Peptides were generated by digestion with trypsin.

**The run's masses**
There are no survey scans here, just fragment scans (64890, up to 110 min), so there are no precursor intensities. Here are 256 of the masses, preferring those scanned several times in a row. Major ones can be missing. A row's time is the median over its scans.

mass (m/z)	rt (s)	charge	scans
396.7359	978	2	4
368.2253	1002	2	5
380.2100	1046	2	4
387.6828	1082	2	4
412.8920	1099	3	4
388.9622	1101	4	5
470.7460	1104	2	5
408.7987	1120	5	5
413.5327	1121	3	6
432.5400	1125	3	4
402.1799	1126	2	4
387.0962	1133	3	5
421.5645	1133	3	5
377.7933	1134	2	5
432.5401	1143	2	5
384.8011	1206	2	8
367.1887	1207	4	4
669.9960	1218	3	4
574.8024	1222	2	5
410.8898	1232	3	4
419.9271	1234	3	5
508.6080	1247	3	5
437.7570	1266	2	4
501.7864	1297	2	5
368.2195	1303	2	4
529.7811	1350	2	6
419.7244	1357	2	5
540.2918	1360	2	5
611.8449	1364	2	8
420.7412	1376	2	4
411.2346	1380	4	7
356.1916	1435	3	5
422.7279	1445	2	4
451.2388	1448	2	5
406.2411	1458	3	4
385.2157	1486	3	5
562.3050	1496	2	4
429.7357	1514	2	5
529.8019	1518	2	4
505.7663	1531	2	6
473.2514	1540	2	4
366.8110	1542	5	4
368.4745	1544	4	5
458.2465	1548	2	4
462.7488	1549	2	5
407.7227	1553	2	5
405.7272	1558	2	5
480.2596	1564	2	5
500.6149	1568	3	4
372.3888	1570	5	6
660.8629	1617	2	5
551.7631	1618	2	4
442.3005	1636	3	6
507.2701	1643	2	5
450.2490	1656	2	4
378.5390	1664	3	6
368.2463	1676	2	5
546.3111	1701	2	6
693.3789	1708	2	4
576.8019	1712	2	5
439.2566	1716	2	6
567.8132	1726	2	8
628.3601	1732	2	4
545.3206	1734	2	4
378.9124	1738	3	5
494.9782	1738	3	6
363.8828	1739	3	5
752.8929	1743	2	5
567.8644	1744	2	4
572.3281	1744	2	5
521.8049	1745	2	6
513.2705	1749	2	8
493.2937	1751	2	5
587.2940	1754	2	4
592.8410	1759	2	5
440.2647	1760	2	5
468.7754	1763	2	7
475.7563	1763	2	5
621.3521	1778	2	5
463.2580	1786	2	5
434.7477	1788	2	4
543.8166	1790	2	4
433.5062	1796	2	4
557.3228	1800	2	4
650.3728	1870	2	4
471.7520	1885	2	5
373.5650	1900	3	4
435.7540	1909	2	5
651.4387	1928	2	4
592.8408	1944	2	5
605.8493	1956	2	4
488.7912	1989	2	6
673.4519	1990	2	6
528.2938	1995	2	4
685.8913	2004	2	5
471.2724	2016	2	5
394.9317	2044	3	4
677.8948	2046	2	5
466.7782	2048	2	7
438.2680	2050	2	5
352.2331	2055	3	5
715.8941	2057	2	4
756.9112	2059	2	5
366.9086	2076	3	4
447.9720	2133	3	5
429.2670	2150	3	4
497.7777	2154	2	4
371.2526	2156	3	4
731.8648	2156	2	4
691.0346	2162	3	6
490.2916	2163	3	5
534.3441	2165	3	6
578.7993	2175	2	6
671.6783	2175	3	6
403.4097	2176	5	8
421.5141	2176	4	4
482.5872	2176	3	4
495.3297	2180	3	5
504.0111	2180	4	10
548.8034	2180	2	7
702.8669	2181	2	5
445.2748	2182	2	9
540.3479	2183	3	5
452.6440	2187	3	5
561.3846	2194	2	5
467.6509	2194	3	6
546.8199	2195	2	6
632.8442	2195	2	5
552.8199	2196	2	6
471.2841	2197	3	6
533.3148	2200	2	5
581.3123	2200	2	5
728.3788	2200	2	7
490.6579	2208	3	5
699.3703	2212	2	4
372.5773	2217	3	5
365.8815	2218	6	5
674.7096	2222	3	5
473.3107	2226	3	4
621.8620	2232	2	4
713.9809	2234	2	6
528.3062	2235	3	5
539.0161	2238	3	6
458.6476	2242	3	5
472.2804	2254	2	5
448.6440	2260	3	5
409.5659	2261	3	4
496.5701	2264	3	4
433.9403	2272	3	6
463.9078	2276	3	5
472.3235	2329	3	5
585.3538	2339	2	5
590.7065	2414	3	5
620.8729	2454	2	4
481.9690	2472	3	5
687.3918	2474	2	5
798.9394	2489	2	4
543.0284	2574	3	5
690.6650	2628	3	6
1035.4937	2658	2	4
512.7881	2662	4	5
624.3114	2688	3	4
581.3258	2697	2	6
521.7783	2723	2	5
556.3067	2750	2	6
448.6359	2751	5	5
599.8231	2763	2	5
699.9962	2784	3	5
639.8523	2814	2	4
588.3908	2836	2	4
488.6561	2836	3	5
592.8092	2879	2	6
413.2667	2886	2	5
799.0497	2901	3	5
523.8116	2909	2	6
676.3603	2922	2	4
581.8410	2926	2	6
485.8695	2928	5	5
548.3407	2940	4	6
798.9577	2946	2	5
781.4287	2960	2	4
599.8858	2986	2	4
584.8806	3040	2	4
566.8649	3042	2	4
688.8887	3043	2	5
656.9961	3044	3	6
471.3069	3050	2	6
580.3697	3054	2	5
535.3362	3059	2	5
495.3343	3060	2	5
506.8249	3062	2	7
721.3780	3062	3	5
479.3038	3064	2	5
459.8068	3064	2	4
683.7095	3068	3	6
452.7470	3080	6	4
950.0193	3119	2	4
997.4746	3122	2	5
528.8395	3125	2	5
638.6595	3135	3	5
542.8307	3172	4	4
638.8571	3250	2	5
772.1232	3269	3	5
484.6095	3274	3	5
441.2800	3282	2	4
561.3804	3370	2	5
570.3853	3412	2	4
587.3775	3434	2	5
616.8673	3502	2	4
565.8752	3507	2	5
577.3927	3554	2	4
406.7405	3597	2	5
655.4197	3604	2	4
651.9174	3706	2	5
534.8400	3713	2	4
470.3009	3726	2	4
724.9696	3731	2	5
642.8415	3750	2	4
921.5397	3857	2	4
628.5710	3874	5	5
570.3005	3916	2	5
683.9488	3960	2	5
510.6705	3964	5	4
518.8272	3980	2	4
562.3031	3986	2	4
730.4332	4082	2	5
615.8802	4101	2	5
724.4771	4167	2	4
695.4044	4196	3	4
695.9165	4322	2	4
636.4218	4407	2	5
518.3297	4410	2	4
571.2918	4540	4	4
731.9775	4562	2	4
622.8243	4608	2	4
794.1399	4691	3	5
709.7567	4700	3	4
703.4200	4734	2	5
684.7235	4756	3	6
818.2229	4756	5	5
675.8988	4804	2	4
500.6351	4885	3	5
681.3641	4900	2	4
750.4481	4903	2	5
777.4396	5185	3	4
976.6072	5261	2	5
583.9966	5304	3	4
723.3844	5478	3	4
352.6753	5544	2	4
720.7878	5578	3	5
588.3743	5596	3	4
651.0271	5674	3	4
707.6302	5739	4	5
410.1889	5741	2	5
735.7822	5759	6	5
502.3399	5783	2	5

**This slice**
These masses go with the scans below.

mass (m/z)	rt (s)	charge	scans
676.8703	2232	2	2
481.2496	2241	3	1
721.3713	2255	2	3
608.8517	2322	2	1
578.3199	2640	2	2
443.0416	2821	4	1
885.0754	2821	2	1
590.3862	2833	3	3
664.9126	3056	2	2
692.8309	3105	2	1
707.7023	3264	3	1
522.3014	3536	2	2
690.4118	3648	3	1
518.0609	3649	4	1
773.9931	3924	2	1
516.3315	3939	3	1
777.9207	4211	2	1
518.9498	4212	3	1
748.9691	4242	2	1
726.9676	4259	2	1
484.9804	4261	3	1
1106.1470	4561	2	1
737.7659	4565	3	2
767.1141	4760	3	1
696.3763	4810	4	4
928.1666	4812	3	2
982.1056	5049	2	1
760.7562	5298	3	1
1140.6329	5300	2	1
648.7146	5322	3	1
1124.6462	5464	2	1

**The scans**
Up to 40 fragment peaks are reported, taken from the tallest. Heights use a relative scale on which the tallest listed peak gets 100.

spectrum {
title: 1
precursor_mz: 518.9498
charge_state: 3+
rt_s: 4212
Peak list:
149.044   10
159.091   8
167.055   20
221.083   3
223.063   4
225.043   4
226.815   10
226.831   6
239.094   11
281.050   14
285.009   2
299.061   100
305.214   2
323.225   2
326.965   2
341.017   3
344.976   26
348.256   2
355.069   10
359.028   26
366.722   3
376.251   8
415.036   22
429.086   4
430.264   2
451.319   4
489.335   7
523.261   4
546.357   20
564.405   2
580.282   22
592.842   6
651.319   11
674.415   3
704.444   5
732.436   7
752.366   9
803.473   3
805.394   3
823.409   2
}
What it could be: {"[TMTpro]-ALGWATAGGSGFR": "99%"}
What each peak is: y5 (523.261), y6 (580.282), y7 (651.319), y8 (752.366), y9 (823.409), b1 (376.251), b2 (489.335), b3 (546.357), b4 (732.436), b5 (803.473), y9-H2O (805.394), a1 (348.256), a4 (704.444), immonium W (159.091), tag ion (305.214)

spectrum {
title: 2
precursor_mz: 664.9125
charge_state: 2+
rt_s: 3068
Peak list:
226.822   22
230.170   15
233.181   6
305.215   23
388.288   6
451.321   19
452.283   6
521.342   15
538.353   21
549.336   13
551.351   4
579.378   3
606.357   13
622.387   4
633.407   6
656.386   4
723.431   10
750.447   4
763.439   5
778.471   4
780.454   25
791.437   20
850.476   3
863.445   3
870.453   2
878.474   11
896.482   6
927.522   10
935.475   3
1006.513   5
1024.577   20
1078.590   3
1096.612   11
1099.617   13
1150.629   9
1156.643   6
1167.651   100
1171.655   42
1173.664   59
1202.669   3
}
What it could be: unassigned

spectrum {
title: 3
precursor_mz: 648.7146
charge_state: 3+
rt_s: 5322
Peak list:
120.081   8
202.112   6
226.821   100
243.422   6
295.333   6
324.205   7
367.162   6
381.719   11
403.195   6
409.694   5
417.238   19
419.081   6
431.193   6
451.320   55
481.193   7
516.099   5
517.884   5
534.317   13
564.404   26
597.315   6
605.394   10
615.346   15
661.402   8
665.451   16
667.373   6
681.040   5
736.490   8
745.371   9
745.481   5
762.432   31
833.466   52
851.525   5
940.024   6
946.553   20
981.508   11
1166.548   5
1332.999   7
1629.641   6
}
What it could be: {"[TMTpro]-ATGLDALFDATIK[TMTpro]": "60%", "[TMTpro]-ATGLDALFDATLK[TMTpro]": "35%"}
These differ only by I and L, which have the same mass.
What each peak is (best match): y1 (451.320), y2 (564.404), y3 (665.451), y4 (736.490), b3 (534.317), b5 (762.432), b6 (833.466), b7 (946.553), immonium F (120.081)

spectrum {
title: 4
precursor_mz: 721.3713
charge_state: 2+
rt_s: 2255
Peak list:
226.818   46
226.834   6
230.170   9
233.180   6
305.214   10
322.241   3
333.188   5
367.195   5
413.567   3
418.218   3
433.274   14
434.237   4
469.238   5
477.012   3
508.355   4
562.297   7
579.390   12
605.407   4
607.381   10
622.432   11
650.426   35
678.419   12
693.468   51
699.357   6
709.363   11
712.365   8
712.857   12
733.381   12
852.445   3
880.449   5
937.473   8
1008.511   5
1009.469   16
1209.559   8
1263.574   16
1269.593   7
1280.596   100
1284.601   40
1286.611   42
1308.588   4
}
What it could be: {"[TMTpro]-QGNEFGATTGR": "99%"}
What each peak is: y3 (333.188), y4 (434.237), y6 (562.297), y7 (709.363), y10 (1009.469), b1 (433.274), b4 (733.381), b5 (880.449), b6 (937.473), b7 (1008.511), p-H2O^2 (712.365), p-NH3^2 (712.857), tag ion (305.214)

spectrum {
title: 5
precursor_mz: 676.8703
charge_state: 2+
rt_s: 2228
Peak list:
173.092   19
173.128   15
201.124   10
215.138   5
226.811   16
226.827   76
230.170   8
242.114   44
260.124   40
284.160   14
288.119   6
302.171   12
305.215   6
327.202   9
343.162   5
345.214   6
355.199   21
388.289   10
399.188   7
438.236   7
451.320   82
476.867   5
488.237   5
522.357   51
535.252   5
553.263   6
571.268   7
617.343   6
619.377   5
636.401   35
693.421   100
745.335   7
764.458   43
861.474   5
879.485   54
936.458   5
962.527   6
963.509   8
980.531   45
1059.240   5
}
What it could be: {"TASLTDAGNAK[TMTpro]": "99%"}
What each peak is: y1 (451.320), y2 (522.357), y3 (636.401), y4 (693.421), y5 (764.458), y6 (879.485), y7 (980.531), b2 (173.092), b3 (260.124), y3-NH3 (619.377), y6-H2O (861.474), y7-H2O (962.527), y7-NH3 (963.509), y10-H2O^2 (617.343), b3-H2O (242.114), b4-H2O (355.199), b6-H2O (571.268), SL-CO internal (173.128), SL internal (201.124), LT internal (215.138), SLT-H2O internal (284.160), TDA internal (288.119), SLT internal (302.171), tag ion (305.215)

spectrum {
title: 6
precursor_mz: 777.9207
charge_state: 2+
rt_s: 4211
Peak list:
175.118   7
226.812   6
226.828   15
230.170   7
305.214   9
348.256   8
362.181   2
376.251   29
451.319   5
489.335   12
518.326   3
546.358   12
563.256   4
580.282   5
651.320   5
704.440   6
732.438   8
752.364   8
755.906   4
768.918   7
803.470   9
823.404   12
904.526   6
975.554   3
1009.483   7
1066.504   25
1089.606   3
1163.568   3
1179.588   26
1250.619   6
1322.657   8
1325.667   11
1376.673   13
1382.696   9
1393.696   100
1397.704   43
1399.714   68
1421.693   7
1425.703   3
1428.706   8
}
The same neutral mass as scan 1, at another charge and at about the same time. Shared peaks include that scan's b2, b3, b4, b5, y6, y7, y8 and y9.
What it could be: {"[TMTpro]-ALGWATAGGSGFR": "99%"}
What each peak is: y1 (175.118), y6 (580.282), y7 (651.320), y8 (752.364), y9 (823.404), y10 (1009.483), y11 (1066.504), y12 (1179.588), b1 (376.251), b2 (489.335), b3 (546.358), b4 (732.438), b5 (803.470), b6 (904.526), b7 (975.554), b9 (1089.606), y3-NH3 (362.181), y6-NH3 (563.256), a1 (348.256), a4 (704.440), p-H2O^2 (768.918), tag ion (305.214)

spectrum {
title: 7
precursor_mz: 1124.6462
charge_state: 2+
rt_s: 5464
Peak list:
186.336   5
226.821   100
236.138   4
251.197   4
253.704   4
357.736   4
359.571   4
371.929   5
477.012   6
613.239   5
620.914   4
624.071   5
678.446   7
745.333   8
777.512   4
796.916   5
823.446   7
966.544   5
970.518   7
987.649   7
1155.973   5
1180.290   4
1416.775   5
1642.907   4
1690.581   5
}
What it could be: {"[TMTpro]-EFELFYQPIVNLK[TMTpro]": "90%"}
What each peak is: y3 (678.446), y4 (777.512), y6 (987.649), b4 (823.446), b5 (970.518)

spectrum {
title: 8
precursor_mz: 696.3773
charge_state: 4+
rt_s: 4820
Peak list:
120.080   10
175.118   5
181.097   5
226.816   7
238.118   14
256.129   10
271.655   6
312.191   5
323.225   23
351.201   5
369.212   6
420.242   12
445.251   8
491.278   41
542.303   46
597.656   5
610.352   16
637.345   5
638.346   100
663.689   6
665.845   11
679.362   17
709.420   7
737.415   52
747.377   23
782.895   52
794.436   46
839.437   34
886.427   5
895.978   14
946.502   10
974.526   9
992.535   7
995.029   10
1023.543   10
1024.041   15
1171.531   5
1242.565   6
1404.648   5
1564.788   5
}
What it could be: no peptide assigned

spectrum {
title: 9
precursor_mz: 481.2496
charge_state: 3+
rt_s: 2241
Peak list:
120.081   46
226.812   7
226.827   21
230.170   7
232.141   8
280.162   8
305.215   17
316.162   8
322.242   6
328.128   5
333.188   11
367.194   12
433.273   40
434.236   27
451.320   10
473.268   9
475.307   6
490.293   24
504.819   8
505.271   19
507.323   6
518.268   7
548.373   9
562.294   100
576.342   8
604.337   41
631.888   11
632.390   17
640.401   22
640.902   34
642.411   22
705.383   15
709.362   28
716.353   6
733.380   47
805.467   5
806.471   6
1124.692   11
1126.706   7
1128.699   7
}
Same neutral mass as scan 4, in a different charge state and at about the same time. Shared peaks include that scan's b1, b4, y3, y4, y6 and y7.
What it could be: {"[TMTpro]-QGNEFGATTGR": "99%"}
What each peak is: y2 (232.141), y3 (333.188), y4 (434.236), y5 (505.271), y6 (562.294), y7 (709.362), b1 (433.273), b2 (490.293), b3 (604.337), b4 (733.380), y3-NH3 (316.162), b2-NH3 (473.268), b4-NH3 (716.353), a3 (576.342), a4 (705.383), immonium F (120.081), tag ion (305.215)

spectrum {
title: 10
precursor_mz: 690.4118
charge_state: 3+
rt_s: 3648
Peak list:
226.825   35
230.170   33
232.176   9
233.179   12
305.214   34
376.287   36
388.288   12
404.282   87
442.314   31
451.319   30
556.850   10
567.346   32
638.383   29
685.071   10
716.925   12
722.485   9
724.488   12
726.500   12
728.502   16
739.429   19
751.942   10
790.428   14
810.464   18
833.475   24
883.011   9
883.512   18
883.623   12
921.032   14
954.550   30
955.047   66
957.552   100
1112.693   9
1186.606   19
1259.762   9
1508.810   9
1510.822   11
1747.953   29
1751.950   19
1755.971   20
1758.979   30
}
What it could be: {"[TMTpro]-VYATAFNDK[TMTpro]K[TMTpro]": "99%"}
What each peak is: y1 (451.319), y2 (883.623), y2^2 (442.314), y4 (1112.693), y4^2 (556.850), y5 (1259.762), y8^2 (751.942), y9^2 (833.475), b1 (404.282), b2 (567.346), b3 (638.383), b4 (739.429), b5 (810.464), b8 (1186.606), a1 (376.287), tag ion (305.214)

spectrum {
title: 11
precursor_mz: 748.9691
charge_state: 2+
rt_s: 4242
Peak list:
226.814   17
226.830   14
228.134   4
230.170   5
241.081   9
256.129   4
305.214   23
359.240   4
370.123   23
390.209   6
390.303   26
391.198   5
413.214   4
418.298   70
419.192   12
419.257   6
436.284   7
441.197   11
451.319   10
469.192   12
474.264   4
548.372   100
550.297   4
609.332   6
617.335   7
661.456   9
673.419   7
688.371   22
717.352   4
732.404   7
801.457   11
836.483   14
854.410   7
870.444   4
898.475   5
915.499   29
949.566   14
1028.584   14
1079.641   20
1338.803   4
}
What it could be: {"[TMTpro]-IPSAYIPK[TMTpro]": "99%"}
What each peak is: y1 (451.319), y2 (548.372), y3 (661.456), y7 (1079.641), b1 (418.298), b4 (673.419), b5 (836.483), b6 (949.566), a1 (390.303), PSA internal (256.129), PSAY internal (419.192), tag ion (305.214)

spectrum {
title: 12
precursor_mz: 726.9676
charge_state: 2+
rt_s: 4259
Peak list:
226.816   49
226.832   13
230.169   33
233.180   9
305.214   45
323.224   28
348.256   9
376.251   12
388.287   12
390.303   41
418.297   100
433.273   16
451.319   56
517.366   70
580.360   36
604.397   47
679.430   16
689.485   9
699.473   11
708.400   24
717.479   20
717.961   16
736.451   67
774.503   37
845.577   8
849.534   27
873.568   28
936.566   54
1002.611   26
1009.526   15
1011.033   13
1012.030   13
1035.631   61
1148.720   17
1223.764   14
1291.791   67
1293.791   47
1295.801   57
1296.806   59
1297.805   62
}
What it could be: {"[TMTpro]-IVSLGVEK[TMTpro]": "99%"}
What each peak is: y1 (451.319), y2 (580.360), y3 (679.430), y4 (736.451), y5 (849.534), y6 (936.566), y7 (1035.631), b1 (418.297), b2 (517.366), b3 (604.397), b4 (717.479), b5 (774.503), b6 (873.568), b7 (1002.611), b4-H2O (699.473), a1 (390.303), a4 (689.485), a6 (845.577), p-H2O^2 (717.961), tag ion (305.214)

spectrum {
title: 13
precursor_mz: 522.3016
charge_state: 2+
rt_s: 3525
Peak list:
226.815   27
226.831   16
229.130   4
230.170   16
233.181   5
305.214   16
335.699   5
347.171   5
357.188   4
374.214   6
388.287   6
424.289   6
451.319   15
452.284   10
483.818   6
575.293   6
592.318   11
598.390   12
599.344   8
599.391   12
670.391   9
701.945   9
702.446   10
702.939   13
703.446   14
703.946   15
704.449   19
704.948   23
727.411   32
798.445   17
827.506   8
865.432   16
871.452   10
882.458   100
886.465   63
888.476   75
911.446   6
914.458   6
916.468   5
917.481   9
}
What it could be: {"[TMTpro]-FFAGAAR": "98%"}
What each peak is: y4 (374.214), y6 (592.318), b1 (452.284), b2 (599.344), b3 (670.391), b4 (727.411), b5 (798.445), y2-NH3 (229.130), y4-NH3 (357.188), y6-NH3 (575.293), a1 (424.289), tag ion (305.214)

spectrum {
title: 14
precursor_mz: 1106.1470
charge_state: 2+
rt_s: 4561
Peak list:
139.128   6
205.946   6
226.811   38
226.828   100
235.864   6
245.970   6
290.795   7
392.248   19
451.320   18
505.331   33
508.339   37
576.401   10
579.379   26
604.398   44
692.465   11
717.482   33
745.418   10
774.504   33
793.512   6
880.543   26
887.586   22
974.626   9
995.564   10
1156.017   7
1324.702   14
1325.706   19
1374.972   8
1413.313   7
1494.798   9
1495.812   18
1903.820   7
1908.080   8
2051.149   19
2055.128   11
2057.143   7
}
What it could be: {"[TMTpro]-SLVLGISGGQDSTLAGK[TMTpro]": "99%"}
What each peak is: y1 (451.320), y2 (508.339), y3 (579.379), y4 (692.465), y5 (793.512), y6 (880.543), y7 (995.564), y11 (1324.702), y13 (1494.798), b1 (392.248), b2 (505.331), b3 (604.398), b4 (717.482), b5 (774.504), b6 (887.586), b7 (974.626), a3 (576.401), y11 M+1 (1325.706)

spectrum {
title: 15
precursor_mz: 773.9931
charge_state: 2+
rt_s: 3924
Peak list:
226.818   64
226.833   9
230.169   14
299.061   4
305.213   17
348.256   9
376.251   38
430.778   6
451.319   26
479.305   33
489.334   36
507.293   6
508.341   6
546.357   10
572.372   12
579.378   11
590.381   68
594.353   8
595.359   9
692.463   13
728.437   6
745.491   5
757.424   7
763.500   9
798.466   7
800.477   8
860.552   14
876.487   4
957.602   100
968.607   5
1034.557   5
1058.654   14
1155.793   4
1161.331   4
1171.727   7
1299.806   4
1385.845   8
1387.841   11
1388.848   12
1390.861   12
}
What it could be: {"[TMTpro]-ALTPPALQK[TMTpro]": "99%"}
What each peak is: y1 (451.319), y2 (579.378), y3 (692.463), y4 (763.500), y5 (860.552), y5^2 (430.778), y6 (957.602), y6^2 (479.305), y7 (1058.654), y8 (1171.727), b1 (376.251), b2 (489.334), b3 (590.381), b7 (968.607), y4-H2O (745.491), b3-H2O (572.372), a1 (348.256), PPALQ internal (507.293), tag ion (305.213)

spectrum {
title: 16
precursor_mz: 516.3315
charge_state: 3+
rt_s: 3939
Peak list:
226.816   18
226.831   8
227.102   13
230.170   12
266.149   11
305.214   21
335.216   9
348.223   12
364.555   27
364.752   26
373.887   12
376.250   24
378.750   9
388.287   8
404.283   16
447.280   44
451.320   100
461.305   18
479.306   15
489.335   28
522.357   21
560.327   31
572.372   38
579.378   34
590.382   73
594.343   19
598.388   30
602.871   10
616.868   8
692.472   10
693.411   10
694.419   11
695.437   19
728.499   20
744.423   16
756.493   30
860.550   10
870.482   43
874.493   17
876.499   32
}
Same neutral mass as scan 15, at another charge and at about the same time. Recurring here: scan 15's b1, b2, b3, y1, y2, y5 and y6^2.
What it could be: {"[TMTpro]-ALTPPALQK[TMTpro]": "99%"}
What each peak is: y1 (451.320), y2 (579.378), y5 (860.550), y6^2 (479.306), b1 (376.250), b2 (489.335), b3 (590.382), b3-H2O (572.372), PPA internal (266.149), tag ion (305.214)

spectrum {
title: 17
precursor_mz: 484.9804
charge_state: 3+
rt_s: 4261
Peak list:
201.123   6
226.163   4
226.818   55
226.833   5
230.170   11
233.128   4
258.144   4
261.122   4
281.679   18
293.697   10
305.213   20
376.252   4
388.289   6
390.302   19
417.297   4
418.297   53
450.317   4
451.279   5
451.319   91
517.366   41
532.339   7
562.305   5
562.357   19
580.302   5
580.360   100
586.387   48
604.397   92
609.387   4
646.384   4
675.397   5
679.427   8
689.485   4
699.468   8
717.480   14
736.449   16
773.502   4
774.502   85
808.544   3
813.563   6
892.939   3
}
The same neutral mass as scan 12, in a different charge state and at about the same time. Recurring here: scan 12's b2, b3, b4, b5, y1, y2, y3 and y4.
What it could be: {"[TMTpro]-IVSLGVEK[TMTpro]": "99%"}
What each peak is: y1 (451.319), y1^2 (226.163), y2 (580.360), y3 (679.427), y4 (736.449), b1 (418.297), b2 (517.366), b3 (604.397), b4 (717.480), b5 (774.502), y2-H2O^2 (281.679), b3-H2O (586.387), b4-H2O (699.468), a1 (390.302), a4 (689.485), SL internal (201.123), SLG internal (258.144), tag ion (305.213)

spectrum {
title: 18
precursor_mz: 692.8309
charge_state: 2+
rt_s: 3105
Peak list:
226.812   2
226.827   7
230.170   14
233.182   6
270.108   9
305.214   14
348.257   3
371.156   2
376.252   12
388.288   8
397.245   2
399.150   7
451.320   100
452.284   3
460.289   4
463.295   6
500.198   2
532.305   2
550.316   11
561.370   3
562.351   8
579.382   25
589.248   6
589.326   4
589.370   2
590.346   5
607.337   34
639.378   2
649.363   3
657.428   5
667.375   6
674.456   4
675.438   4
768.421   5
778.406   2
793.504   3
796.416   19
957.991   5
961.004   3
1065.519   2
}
What it could be: {"[TMTpro]-FGGTEPGDETA": "85%"}
What each peak is: y6 (589.248), b1 (452.284), b4 (667.375), b5 (796.416), b8 (1065.519), b4-H2O (649.363), b5-H2O (778.406), a4 (639.378), a5 (768.421), tag ion (305.214)

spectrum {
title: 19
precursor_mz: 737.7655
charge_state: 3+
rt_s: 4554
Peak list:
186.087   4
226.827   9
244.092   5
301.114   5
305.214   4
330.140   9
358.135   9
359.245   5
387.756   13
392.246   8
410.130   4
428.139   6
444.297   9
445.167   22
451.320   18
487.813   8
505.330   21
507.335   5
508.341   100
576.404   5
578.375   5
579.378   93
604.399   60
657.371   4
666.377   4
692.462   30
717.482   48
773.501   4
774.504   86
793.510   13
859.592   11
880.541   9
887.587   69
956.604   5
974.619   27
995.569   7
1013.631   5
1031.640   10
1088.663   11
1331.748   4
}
The same neutral mass as scan 14, at another charge and at about the same time. The peaks in common include scan 14's b7, y1, y2, y3, y4, y5, y6 and y7.
What it could be: {"[TMTpro]-SLVLGISGGQDSTLAGK[TMTpro]": "99%"}
What each peak is: y1 (451.320), y2 (508.341), y3 (579.378), y4 (692.462), y5 (793.510), y6 (880.541), y7 (995.569), b1 (392.246), b2 (505.330), b3 (604.399), b4 (717.482), b5 (774.504), b6 (887.587), b7 (974.619), b8 (1031.640), b9 (1088.663), b11 (1331.748), b7-H2O (956.604), b8-H2O (1013.631), a3 (576.404), a6 (859.592), GQ internal (186.087), QD internal (244.092), GQD internal (301.114), SGGQ internal (330.140), GGQD internal (358.135), tag ion (305.214)

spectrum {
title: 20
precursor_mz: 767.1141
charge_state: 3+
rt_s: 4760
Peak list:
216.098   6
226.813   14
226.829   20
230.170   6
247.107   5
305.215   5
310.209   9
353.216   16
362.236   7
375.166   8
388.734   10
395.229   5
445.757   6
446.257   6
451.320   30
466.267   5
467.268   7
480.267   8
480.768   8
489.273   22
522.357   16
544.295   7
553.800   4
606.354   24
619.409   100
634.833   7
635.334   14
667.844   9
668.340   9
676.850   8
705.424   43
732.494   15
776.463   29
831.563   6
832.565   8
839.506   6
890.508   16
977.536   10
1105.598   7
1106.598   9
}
What it could be: {"[TMTpro]-GPFVANSQYTVVIPAK[TMTpro]": "99%"}
What each peak is: y1 (451.320), y2 (522.357), y3 (619.409), y3^2 (310.209), y4 (732.494), y5 (831.563), b1 (362.236), b3 (606.354), b4 (705.424), b5 (776.463), b6 (890.508), b7 (977.536), b8 (1105.598), SQ internal (216.098), tag ion (305.215), b8 M+1 (1106.598)

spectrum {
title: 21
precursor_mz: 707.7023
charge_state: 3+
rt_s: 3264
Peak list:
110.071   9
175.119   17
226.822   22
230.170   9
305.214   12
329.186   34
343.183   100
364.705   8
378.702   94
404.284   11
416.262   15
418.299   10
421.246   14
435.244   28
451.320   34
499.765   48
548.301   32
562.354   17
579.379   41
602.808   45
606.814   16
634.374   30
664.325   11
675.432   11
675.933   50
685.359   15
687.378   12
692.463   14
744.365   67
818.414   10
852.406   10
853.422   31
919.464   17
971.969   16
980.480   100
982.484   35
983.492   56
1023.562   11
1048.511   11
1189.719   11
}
What it could be: {"[TMTpro]-LSEPADRETMAAELQR": "99%"}
What each peak is: y1 (175.119), y3 (416.262), y6 (687.378), y7 (818.414), y8 (919.464), y9 (1048.511), y10^2 (602.808), y13^2 (744.365), y15^2 (852.406), b1 (418.299), b3 (634.374), b13^2 (853.422), tag ion (305.214)
Likely also present: [TMTpro]-DAGHAIEVDDTIQK[TMTpro] (3+, m/z 707.39): y1 (451.320), b3 (548.301), y2 (579.379), b4 (685.359), y3 (692.463), y6 (1023.562)

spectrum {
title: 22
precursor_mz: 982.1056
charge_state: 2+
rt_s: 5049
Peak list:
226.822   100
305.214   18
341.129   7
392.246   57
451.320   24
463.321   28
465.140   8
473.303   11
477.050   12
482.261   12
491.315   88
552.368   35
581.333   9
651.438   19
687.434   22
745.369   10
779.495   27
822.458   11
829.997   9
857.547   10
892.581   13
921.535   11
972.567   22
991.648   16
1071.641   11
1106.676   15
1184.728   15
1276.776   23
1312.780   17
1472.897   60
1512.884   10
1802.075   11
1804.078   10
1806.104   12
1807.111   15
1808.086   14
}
What it could be: {"[TMTpro]-SVPVGLDVLQVTK[TMTpro]": "99%"}
What each peak is: y1 (451.320), y2 (552.368), y3 (651.438), y4 (779.495), y5 (892.581), y6 (991.648), y7 (1106.676), y9 (1276.776), y11 (1472.897), b1 (392.246), b2 (491.315), b4 (687.434), b6 (857.547), b7 (972.567), b8 (1071.641), b9 (1184.728), b10 (1312.780), b12 (1512.884), b2-H2O (473.303), a2 (463.321), PVGLD internal (482.261), PVGLDV internal (581.333), tag ion (305.214)

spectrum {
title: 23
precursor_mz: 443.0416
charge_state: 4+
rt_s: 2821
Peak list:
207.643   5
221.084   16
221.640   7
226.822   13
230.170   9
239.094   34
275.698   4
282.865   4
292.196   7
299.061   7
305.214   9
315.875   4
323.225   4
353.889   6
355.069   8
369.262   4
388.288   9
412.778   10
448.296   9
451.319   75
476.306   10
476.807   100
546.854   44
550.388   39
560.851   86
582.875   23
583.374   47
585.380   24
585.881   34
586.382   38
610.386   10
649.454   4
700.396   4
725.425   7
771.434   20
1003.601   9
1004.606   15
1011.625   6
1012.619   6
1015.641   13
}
What it could be: {"[TMTpro]-K[TMTpro]SAGPAVVK[TMTpro]": "99%"}
What each peak is: y1 (451.319), y2 (550.388), y2^2 (275.698), y3 (649.454), b1^2 (369.262), b2^2 (412.778), b3^2 (448.296), b4^2 (476.807), b6^2 (560.851), b7^2 (610.386), tag ion (305.214)

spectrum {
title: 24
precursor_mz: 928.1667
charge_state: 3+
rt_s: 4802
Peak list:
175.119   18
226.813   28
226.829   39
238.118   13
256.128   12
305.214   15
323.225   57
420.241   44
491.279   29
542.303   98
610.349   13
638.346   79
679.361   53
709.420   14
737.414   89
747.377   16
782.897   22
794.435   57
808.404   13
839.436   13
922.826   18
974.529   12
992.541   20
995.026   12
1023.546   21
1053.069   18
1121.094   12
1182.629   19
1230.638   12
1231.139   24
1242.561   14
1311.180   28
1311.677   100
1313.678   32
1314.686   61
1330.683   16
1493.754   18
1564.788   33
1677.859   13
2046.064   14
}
What it could be: {"[TMTpro]-DGVRVQLNSGM[Oxidation]SLIVRAEHLVF with a sodium ion in place of a proton (+21.982 Da); the site is not settled": "35%"}
What each peak is: y8 (992.541), b1 (420.241), b12 (1564.788), b12^2 (782.897), b13 (1677.859), b13^2 (839.436), b16^2 (1023.546), y8-H2O (974.529), b10-NH3 (1313.678)

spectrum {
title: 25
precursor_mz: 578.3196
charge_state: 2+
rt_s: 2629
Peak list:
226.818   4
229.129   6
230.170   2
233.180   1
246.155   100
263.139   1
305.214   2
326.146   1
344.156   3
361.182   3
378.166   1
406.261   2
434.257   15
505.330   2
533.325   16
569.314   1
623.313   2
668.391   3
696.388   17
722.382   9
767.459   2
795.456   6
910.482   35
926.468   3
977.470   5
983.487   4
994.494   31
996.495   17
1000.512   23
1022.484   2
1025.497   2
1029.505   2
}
What it could be: {"[TMTpro]-EVYVDAR": "99%"}
What each peak is: y2 (246.155), y3 (361.182), y5 (623.313), y6 (722.382), b1 (434.257), b2 (533.325), b3 (696.388), b4 (795.456), b5 (910.482), y2-NH3 (229.129), y3-NH3 (344.156), a1 (406.261), a2 (505.330), a3 (668.391), a4 (767.459), p-H2O^2 (569.314), VY internal (263.139), YVD internal (378.166), tag ion (305.214)

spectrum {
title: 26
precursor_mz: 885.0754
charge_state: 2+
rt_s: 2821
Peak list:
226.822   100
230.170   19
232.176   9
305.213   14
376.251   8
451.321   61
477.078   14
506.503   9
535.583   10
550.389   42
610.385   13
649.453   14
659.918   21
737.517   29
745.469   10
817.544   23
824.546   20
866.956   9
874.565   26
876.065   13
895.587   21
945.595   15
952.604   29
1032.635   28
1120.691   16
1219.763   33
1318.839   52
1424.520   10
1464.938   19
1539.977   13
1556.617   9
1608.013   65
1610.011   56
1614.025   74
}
The same neutral mass as scan 23, in a different charge state and at about the same time. Recurring here: that scan's b7^2, y1, y2 and y3.
What it could be: {"[TMTpro]-K[TMTpro]SAGPAVVK[TMTpro]": "99%"}
What each peak is: y1 (451.321), y2 (550.389), y3 (649.453), y5 (817.544), y6 (874.565), y7 (945.595), y8 (1032.635), b1 (737.517), b2 (824.546), b3 (895.587), b4 (952.604), b6 (1120.691), b7 (1219.763), b7^2 (610.385), b8 (1318.839), b8^2 (659.918), p-H2O^2 (876.065), tag ion (305.213)

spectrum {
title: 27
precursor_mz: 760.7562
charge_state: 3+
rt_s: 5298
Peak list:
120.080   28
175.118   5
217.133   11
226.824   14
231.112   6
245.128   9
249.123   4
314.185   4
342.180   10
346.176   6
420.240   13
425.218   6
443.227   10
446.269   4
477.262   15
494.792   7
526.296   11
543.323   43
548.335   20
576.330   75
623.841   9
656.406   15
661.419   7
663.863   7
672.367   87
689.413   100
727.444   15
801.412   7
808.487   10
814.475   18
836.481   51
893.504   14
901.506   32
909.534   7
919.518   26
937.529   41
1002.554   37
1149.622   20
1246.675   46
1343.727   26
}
What it could be: {"[TMTpro]-DGVLFTPPFTSSALPGITR": "99%"}
What each peak is: y1 (175.118), y4 (446.269), y5 (543.323), y6 (656.406), y7 (727.444), y8 (814.475), y9 (901.506), y10 (1002.554), y11 (1149.622), y12 (1246.675), y12^2 (623.841), y13 (1343.727), y13^2 (672.367), b1 (420.240), b2 (477.262), b3 (576.330), b4 (689.413), b5 (836.481), b6 (937.529), y5-NH3 (526.296), y17-H2O^2 (893.504), b6-H2O (919.518), a3 (548.335), a4 (661.419), a5 (808.487), a6 (909.534), PF-CO internal (217.133), FT-H2O internal (231.112), PF internal (245.128), FT internal (249.123), PPF internal (342.180), FTP internal (346.176), FTPP internal (443.227), immonium F (120.080)

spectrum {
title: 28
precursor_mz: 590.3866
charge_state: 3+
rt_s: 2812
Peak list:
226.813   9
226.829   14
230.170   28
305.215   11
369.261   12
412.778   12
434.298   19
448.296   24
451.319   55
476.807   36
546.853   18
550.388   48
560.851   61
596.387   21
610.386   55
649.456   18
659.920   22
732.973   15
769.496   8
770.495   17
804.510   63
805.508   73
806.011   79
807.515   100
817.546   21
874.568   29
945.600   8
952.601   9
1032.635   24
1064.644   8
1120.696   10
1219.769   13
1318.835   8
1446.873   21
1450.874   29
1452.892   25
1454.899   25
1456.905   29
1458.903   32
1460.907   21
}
The same neutral mass as scan 23, in a different charge state and at about the same time. The peaks in common include that scan's b2^2, b3^2, b4^2, b6^2, b7^2, y1, y2 and y3.
What it could be: {"[TMTpro]-K[TMTpro]SAGPAVVK[TMTpro]": "99%"}
What each peak is: y1 (451.319), y2 (550.388), y3 (649.456), y5 (817.546), y6 (874.568), y7 (945.600), y8 (1032.635), b1^2 (369.261), b2^2 (412.778), b3^2 (448.296), b4 (952.601), b4^2 (476.807), b6 (1120.696), b6^2 (560.851), b7 (1219.769), b7^2 (610.386), b8 (1318.835), b8^2 (659.920), y1-NH3 (434.298), b2-NH3 (807.515), tag ion (305.215)

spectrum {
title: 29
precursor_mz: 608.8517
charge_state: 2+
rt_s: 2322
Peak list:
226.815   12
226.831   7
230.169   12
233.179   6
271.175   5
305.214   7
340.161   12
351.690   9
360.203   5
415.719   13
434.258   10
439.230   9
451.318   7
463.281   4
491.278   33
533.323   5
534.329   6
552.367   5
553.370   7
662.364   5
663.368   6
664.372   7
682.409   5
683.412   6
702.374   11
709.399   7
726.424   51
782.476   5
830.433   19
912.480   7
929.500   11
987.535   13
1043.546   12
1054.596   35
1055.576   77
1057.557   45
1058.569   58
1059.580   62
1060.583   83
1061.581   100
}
What it could be: {"[TMTpro]-GEPNQVIR": "99%"}
What each peak is: y6 (726.424), b2 (491.278), b4 (702.374), b5 (830.433), b6 (929.500), y2-NH3 (271.175), y6-NH3 (709.399), b6-NH3 (912.480), a2 (463.281), tag ion (305.214)

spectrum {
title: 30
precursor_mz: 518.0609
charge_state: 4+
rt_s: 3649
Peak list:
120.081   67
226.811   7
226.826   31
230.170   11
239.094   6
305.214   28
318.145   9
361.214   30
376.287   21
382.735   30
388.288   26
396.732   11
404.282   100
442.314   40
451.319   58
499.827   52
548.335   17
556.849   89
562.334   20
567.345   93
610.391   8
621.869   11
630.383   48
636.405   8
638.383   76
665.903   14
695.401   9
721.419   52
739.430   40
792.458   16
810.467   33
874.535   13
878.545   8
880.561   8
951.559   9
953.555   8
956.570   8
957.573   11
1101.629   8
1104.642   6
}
Same neutral mass as scan 10, in a different charge state and at about the same time. The peaks in common include that scan's b1, b2, b3, b4, b5, y1, y2^2 and y4^2.
What it could be: {"[TMTpro]-VYATAFNDK[TMTpro]K[TMTpro]": "99%"}
What each peak is: y1 (451.319), y2^2 (442.314), y3^2 (499.827), y4^2 (556.849), y5^2 (630.383), y6^2 (665.903), b1 (404.282), b2 (567.345), b3 (638.383), b4 (739.430), b5 (810.467), y4-NH3^2 (548.335), y5-NH3^2 (621.869), b4-H2O (721.419), b5-H2O (792.458), a1 (376.287), a3 (610.391), immonium F (120.081), tag ion (305.214)

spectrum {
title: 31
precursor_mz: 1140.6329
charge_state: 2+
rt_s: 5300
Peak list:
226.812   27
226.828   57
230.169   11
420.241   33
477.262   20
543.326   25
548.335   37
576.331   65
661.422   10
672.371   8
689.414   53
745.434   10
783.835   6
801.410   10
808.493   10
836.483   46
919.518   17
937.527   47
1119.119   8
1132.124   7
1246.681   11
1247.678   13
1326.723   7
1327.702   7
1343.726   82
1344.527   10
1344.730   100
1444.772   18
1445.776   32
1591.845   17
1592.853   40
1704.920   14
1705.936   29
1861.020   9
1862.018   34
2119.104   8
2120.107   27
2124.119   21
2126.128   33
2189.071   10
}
The same neutral mass as scan 27, at another charge and at about the same time. Shared peaks include that scan's b3, b4, b5, b6, y5, y12, y13 and y13^2.
What it could be: {"[TMTpro]-DGVLFTPPFTSSALPGITR": "90%"}
What each peak is: y5 (543.326), y12 (1246.681), y13 (1343.726), y13^2 (672.371), y14 (1444.772), y15 (1591.845), y16 (1704.920), y18 (1861.020), b1 (420.241), b2 (477.262), b3 (576.331), b4 (689.414), b5 (836.483), b6 (937.527), b6-H2O (919.518), a3 (548.335), a4 (661.422), a5 (808.493), p-NH3^2 (1132.124), y12 M+1 (1247.678), y13 M+1 (1344.730)

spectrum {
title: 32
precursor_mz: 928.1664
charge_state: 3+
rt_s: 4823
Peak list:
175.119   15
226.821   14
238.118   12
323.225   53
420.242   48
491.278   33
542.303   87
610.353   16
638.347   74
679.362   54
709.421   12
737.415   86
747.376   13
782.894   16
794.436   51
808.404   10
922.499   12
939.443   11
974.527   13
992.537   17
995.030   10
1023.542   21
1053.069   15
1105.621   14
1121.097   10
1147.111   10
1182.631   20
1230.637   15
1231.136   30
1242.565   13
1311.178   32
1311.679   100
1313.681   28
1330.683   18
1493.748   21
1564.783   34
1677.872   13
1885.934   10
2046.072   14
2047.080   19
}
What it could be: {"[TMTpro]-DGVRVQLNSGM[Oxidation]SLIVRAEHLVF and a sodium ion in place of a proton (+21.982 Da), position not fixed by the fragments": "35%"}
What each peak is: y8 (992.537), y9 (1105.621), b1 (420.242), b12 (1564.783), b12^2 (782.894), b13 (1677.872), y8-H2O (974.527), b10-NH3 (1313.681), p-NH3^3 (922.499)

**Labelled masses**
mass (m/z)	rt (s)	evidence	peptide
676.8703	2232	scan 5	TASLTDAGNAK[TMTpro]
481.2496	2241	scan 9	[TMTpro]-QGNEFGATTGR
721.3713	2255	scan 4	[TMTpro]-QGNEFGATTGR
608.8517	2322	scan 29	[TMTpro]-GEPNQVIR
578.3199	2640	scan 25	[TMTpro]-EVYVDAR
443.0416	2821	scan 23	[TMTpro]-K[TMTpro]SAGPAVVK[TMTpro]
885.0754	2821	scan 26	[TMTpro]-K[TMTpro]SAGPAVVK[TMTpro]
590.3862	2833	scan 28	[TMTpro]-K[TMTpro]SAGPAVVK[TMTpro]
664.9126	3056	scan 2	unlabelled
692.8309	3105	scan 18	[TMTpro]-FGGTEPGDETA
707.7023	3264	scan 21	[TMTpro]-LSEPADRETMAAELQR
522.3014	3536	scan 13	[TMTpro]-FFAGAAR
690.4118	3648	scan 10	[TMTpro]-VYATAFNDK[TMTpro]K[TMTpro]
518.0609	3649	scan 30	[TMTpro]-VYATAFNDK[TMTpro]K[TMTpro]
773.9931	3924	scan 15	[TMTpro]-ALTPPALQK[TMTpro]
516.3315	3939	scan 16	[TMTpro]-ALTPPALQK[TMTpro]
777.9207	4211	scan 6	[TMTpro]-ALGWATAGGSGFR
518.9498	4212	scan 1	[TMTpro]-ALGWATAGGSGFR
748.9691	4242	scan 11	[TMTpro]-IPSAYIPK[TMTpro]
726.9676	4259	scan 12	[TMTpro]-IVSLGVEK[TMTpro]
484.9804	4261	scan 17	[TMTpro]-IVSLGVEK[TMTpro]
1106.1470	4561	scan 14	[TMTpro]-SLVLGISGGQDSTLAGK[TMTpro]
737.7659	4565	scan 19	[TMTpro]-SLVLGISGGQDSTLAGK[TMTpro]
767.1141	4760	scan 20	[TMTpro]-GPFVANSQYTVVIPAK[TMTpro]
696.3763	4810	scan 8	unlabelled
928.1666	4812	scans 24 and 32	[TMTpro]-DGVRVQLNSGM[Oxidation]SLIVRAEHLVF plus a sodium ion in place of a proton (+21.982 Da), site not determined (only a guess)
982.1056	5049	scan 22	[TMTpro]-SVPVGLDVLQVTK[TMTpro]
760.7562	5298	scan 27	[TMTpro]-DGVLFTPPFTSSALPGITR
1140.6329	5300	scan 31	[TMTpro]-DGVLFTPPFTSSALPGITR
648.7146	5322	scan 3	[TMTpro]-ATGLDALFDATIK[TMTpro] (I or L uncertain)
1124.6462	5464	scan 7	[TMTpro]-EFELFYQPIVNLK[TMTpro]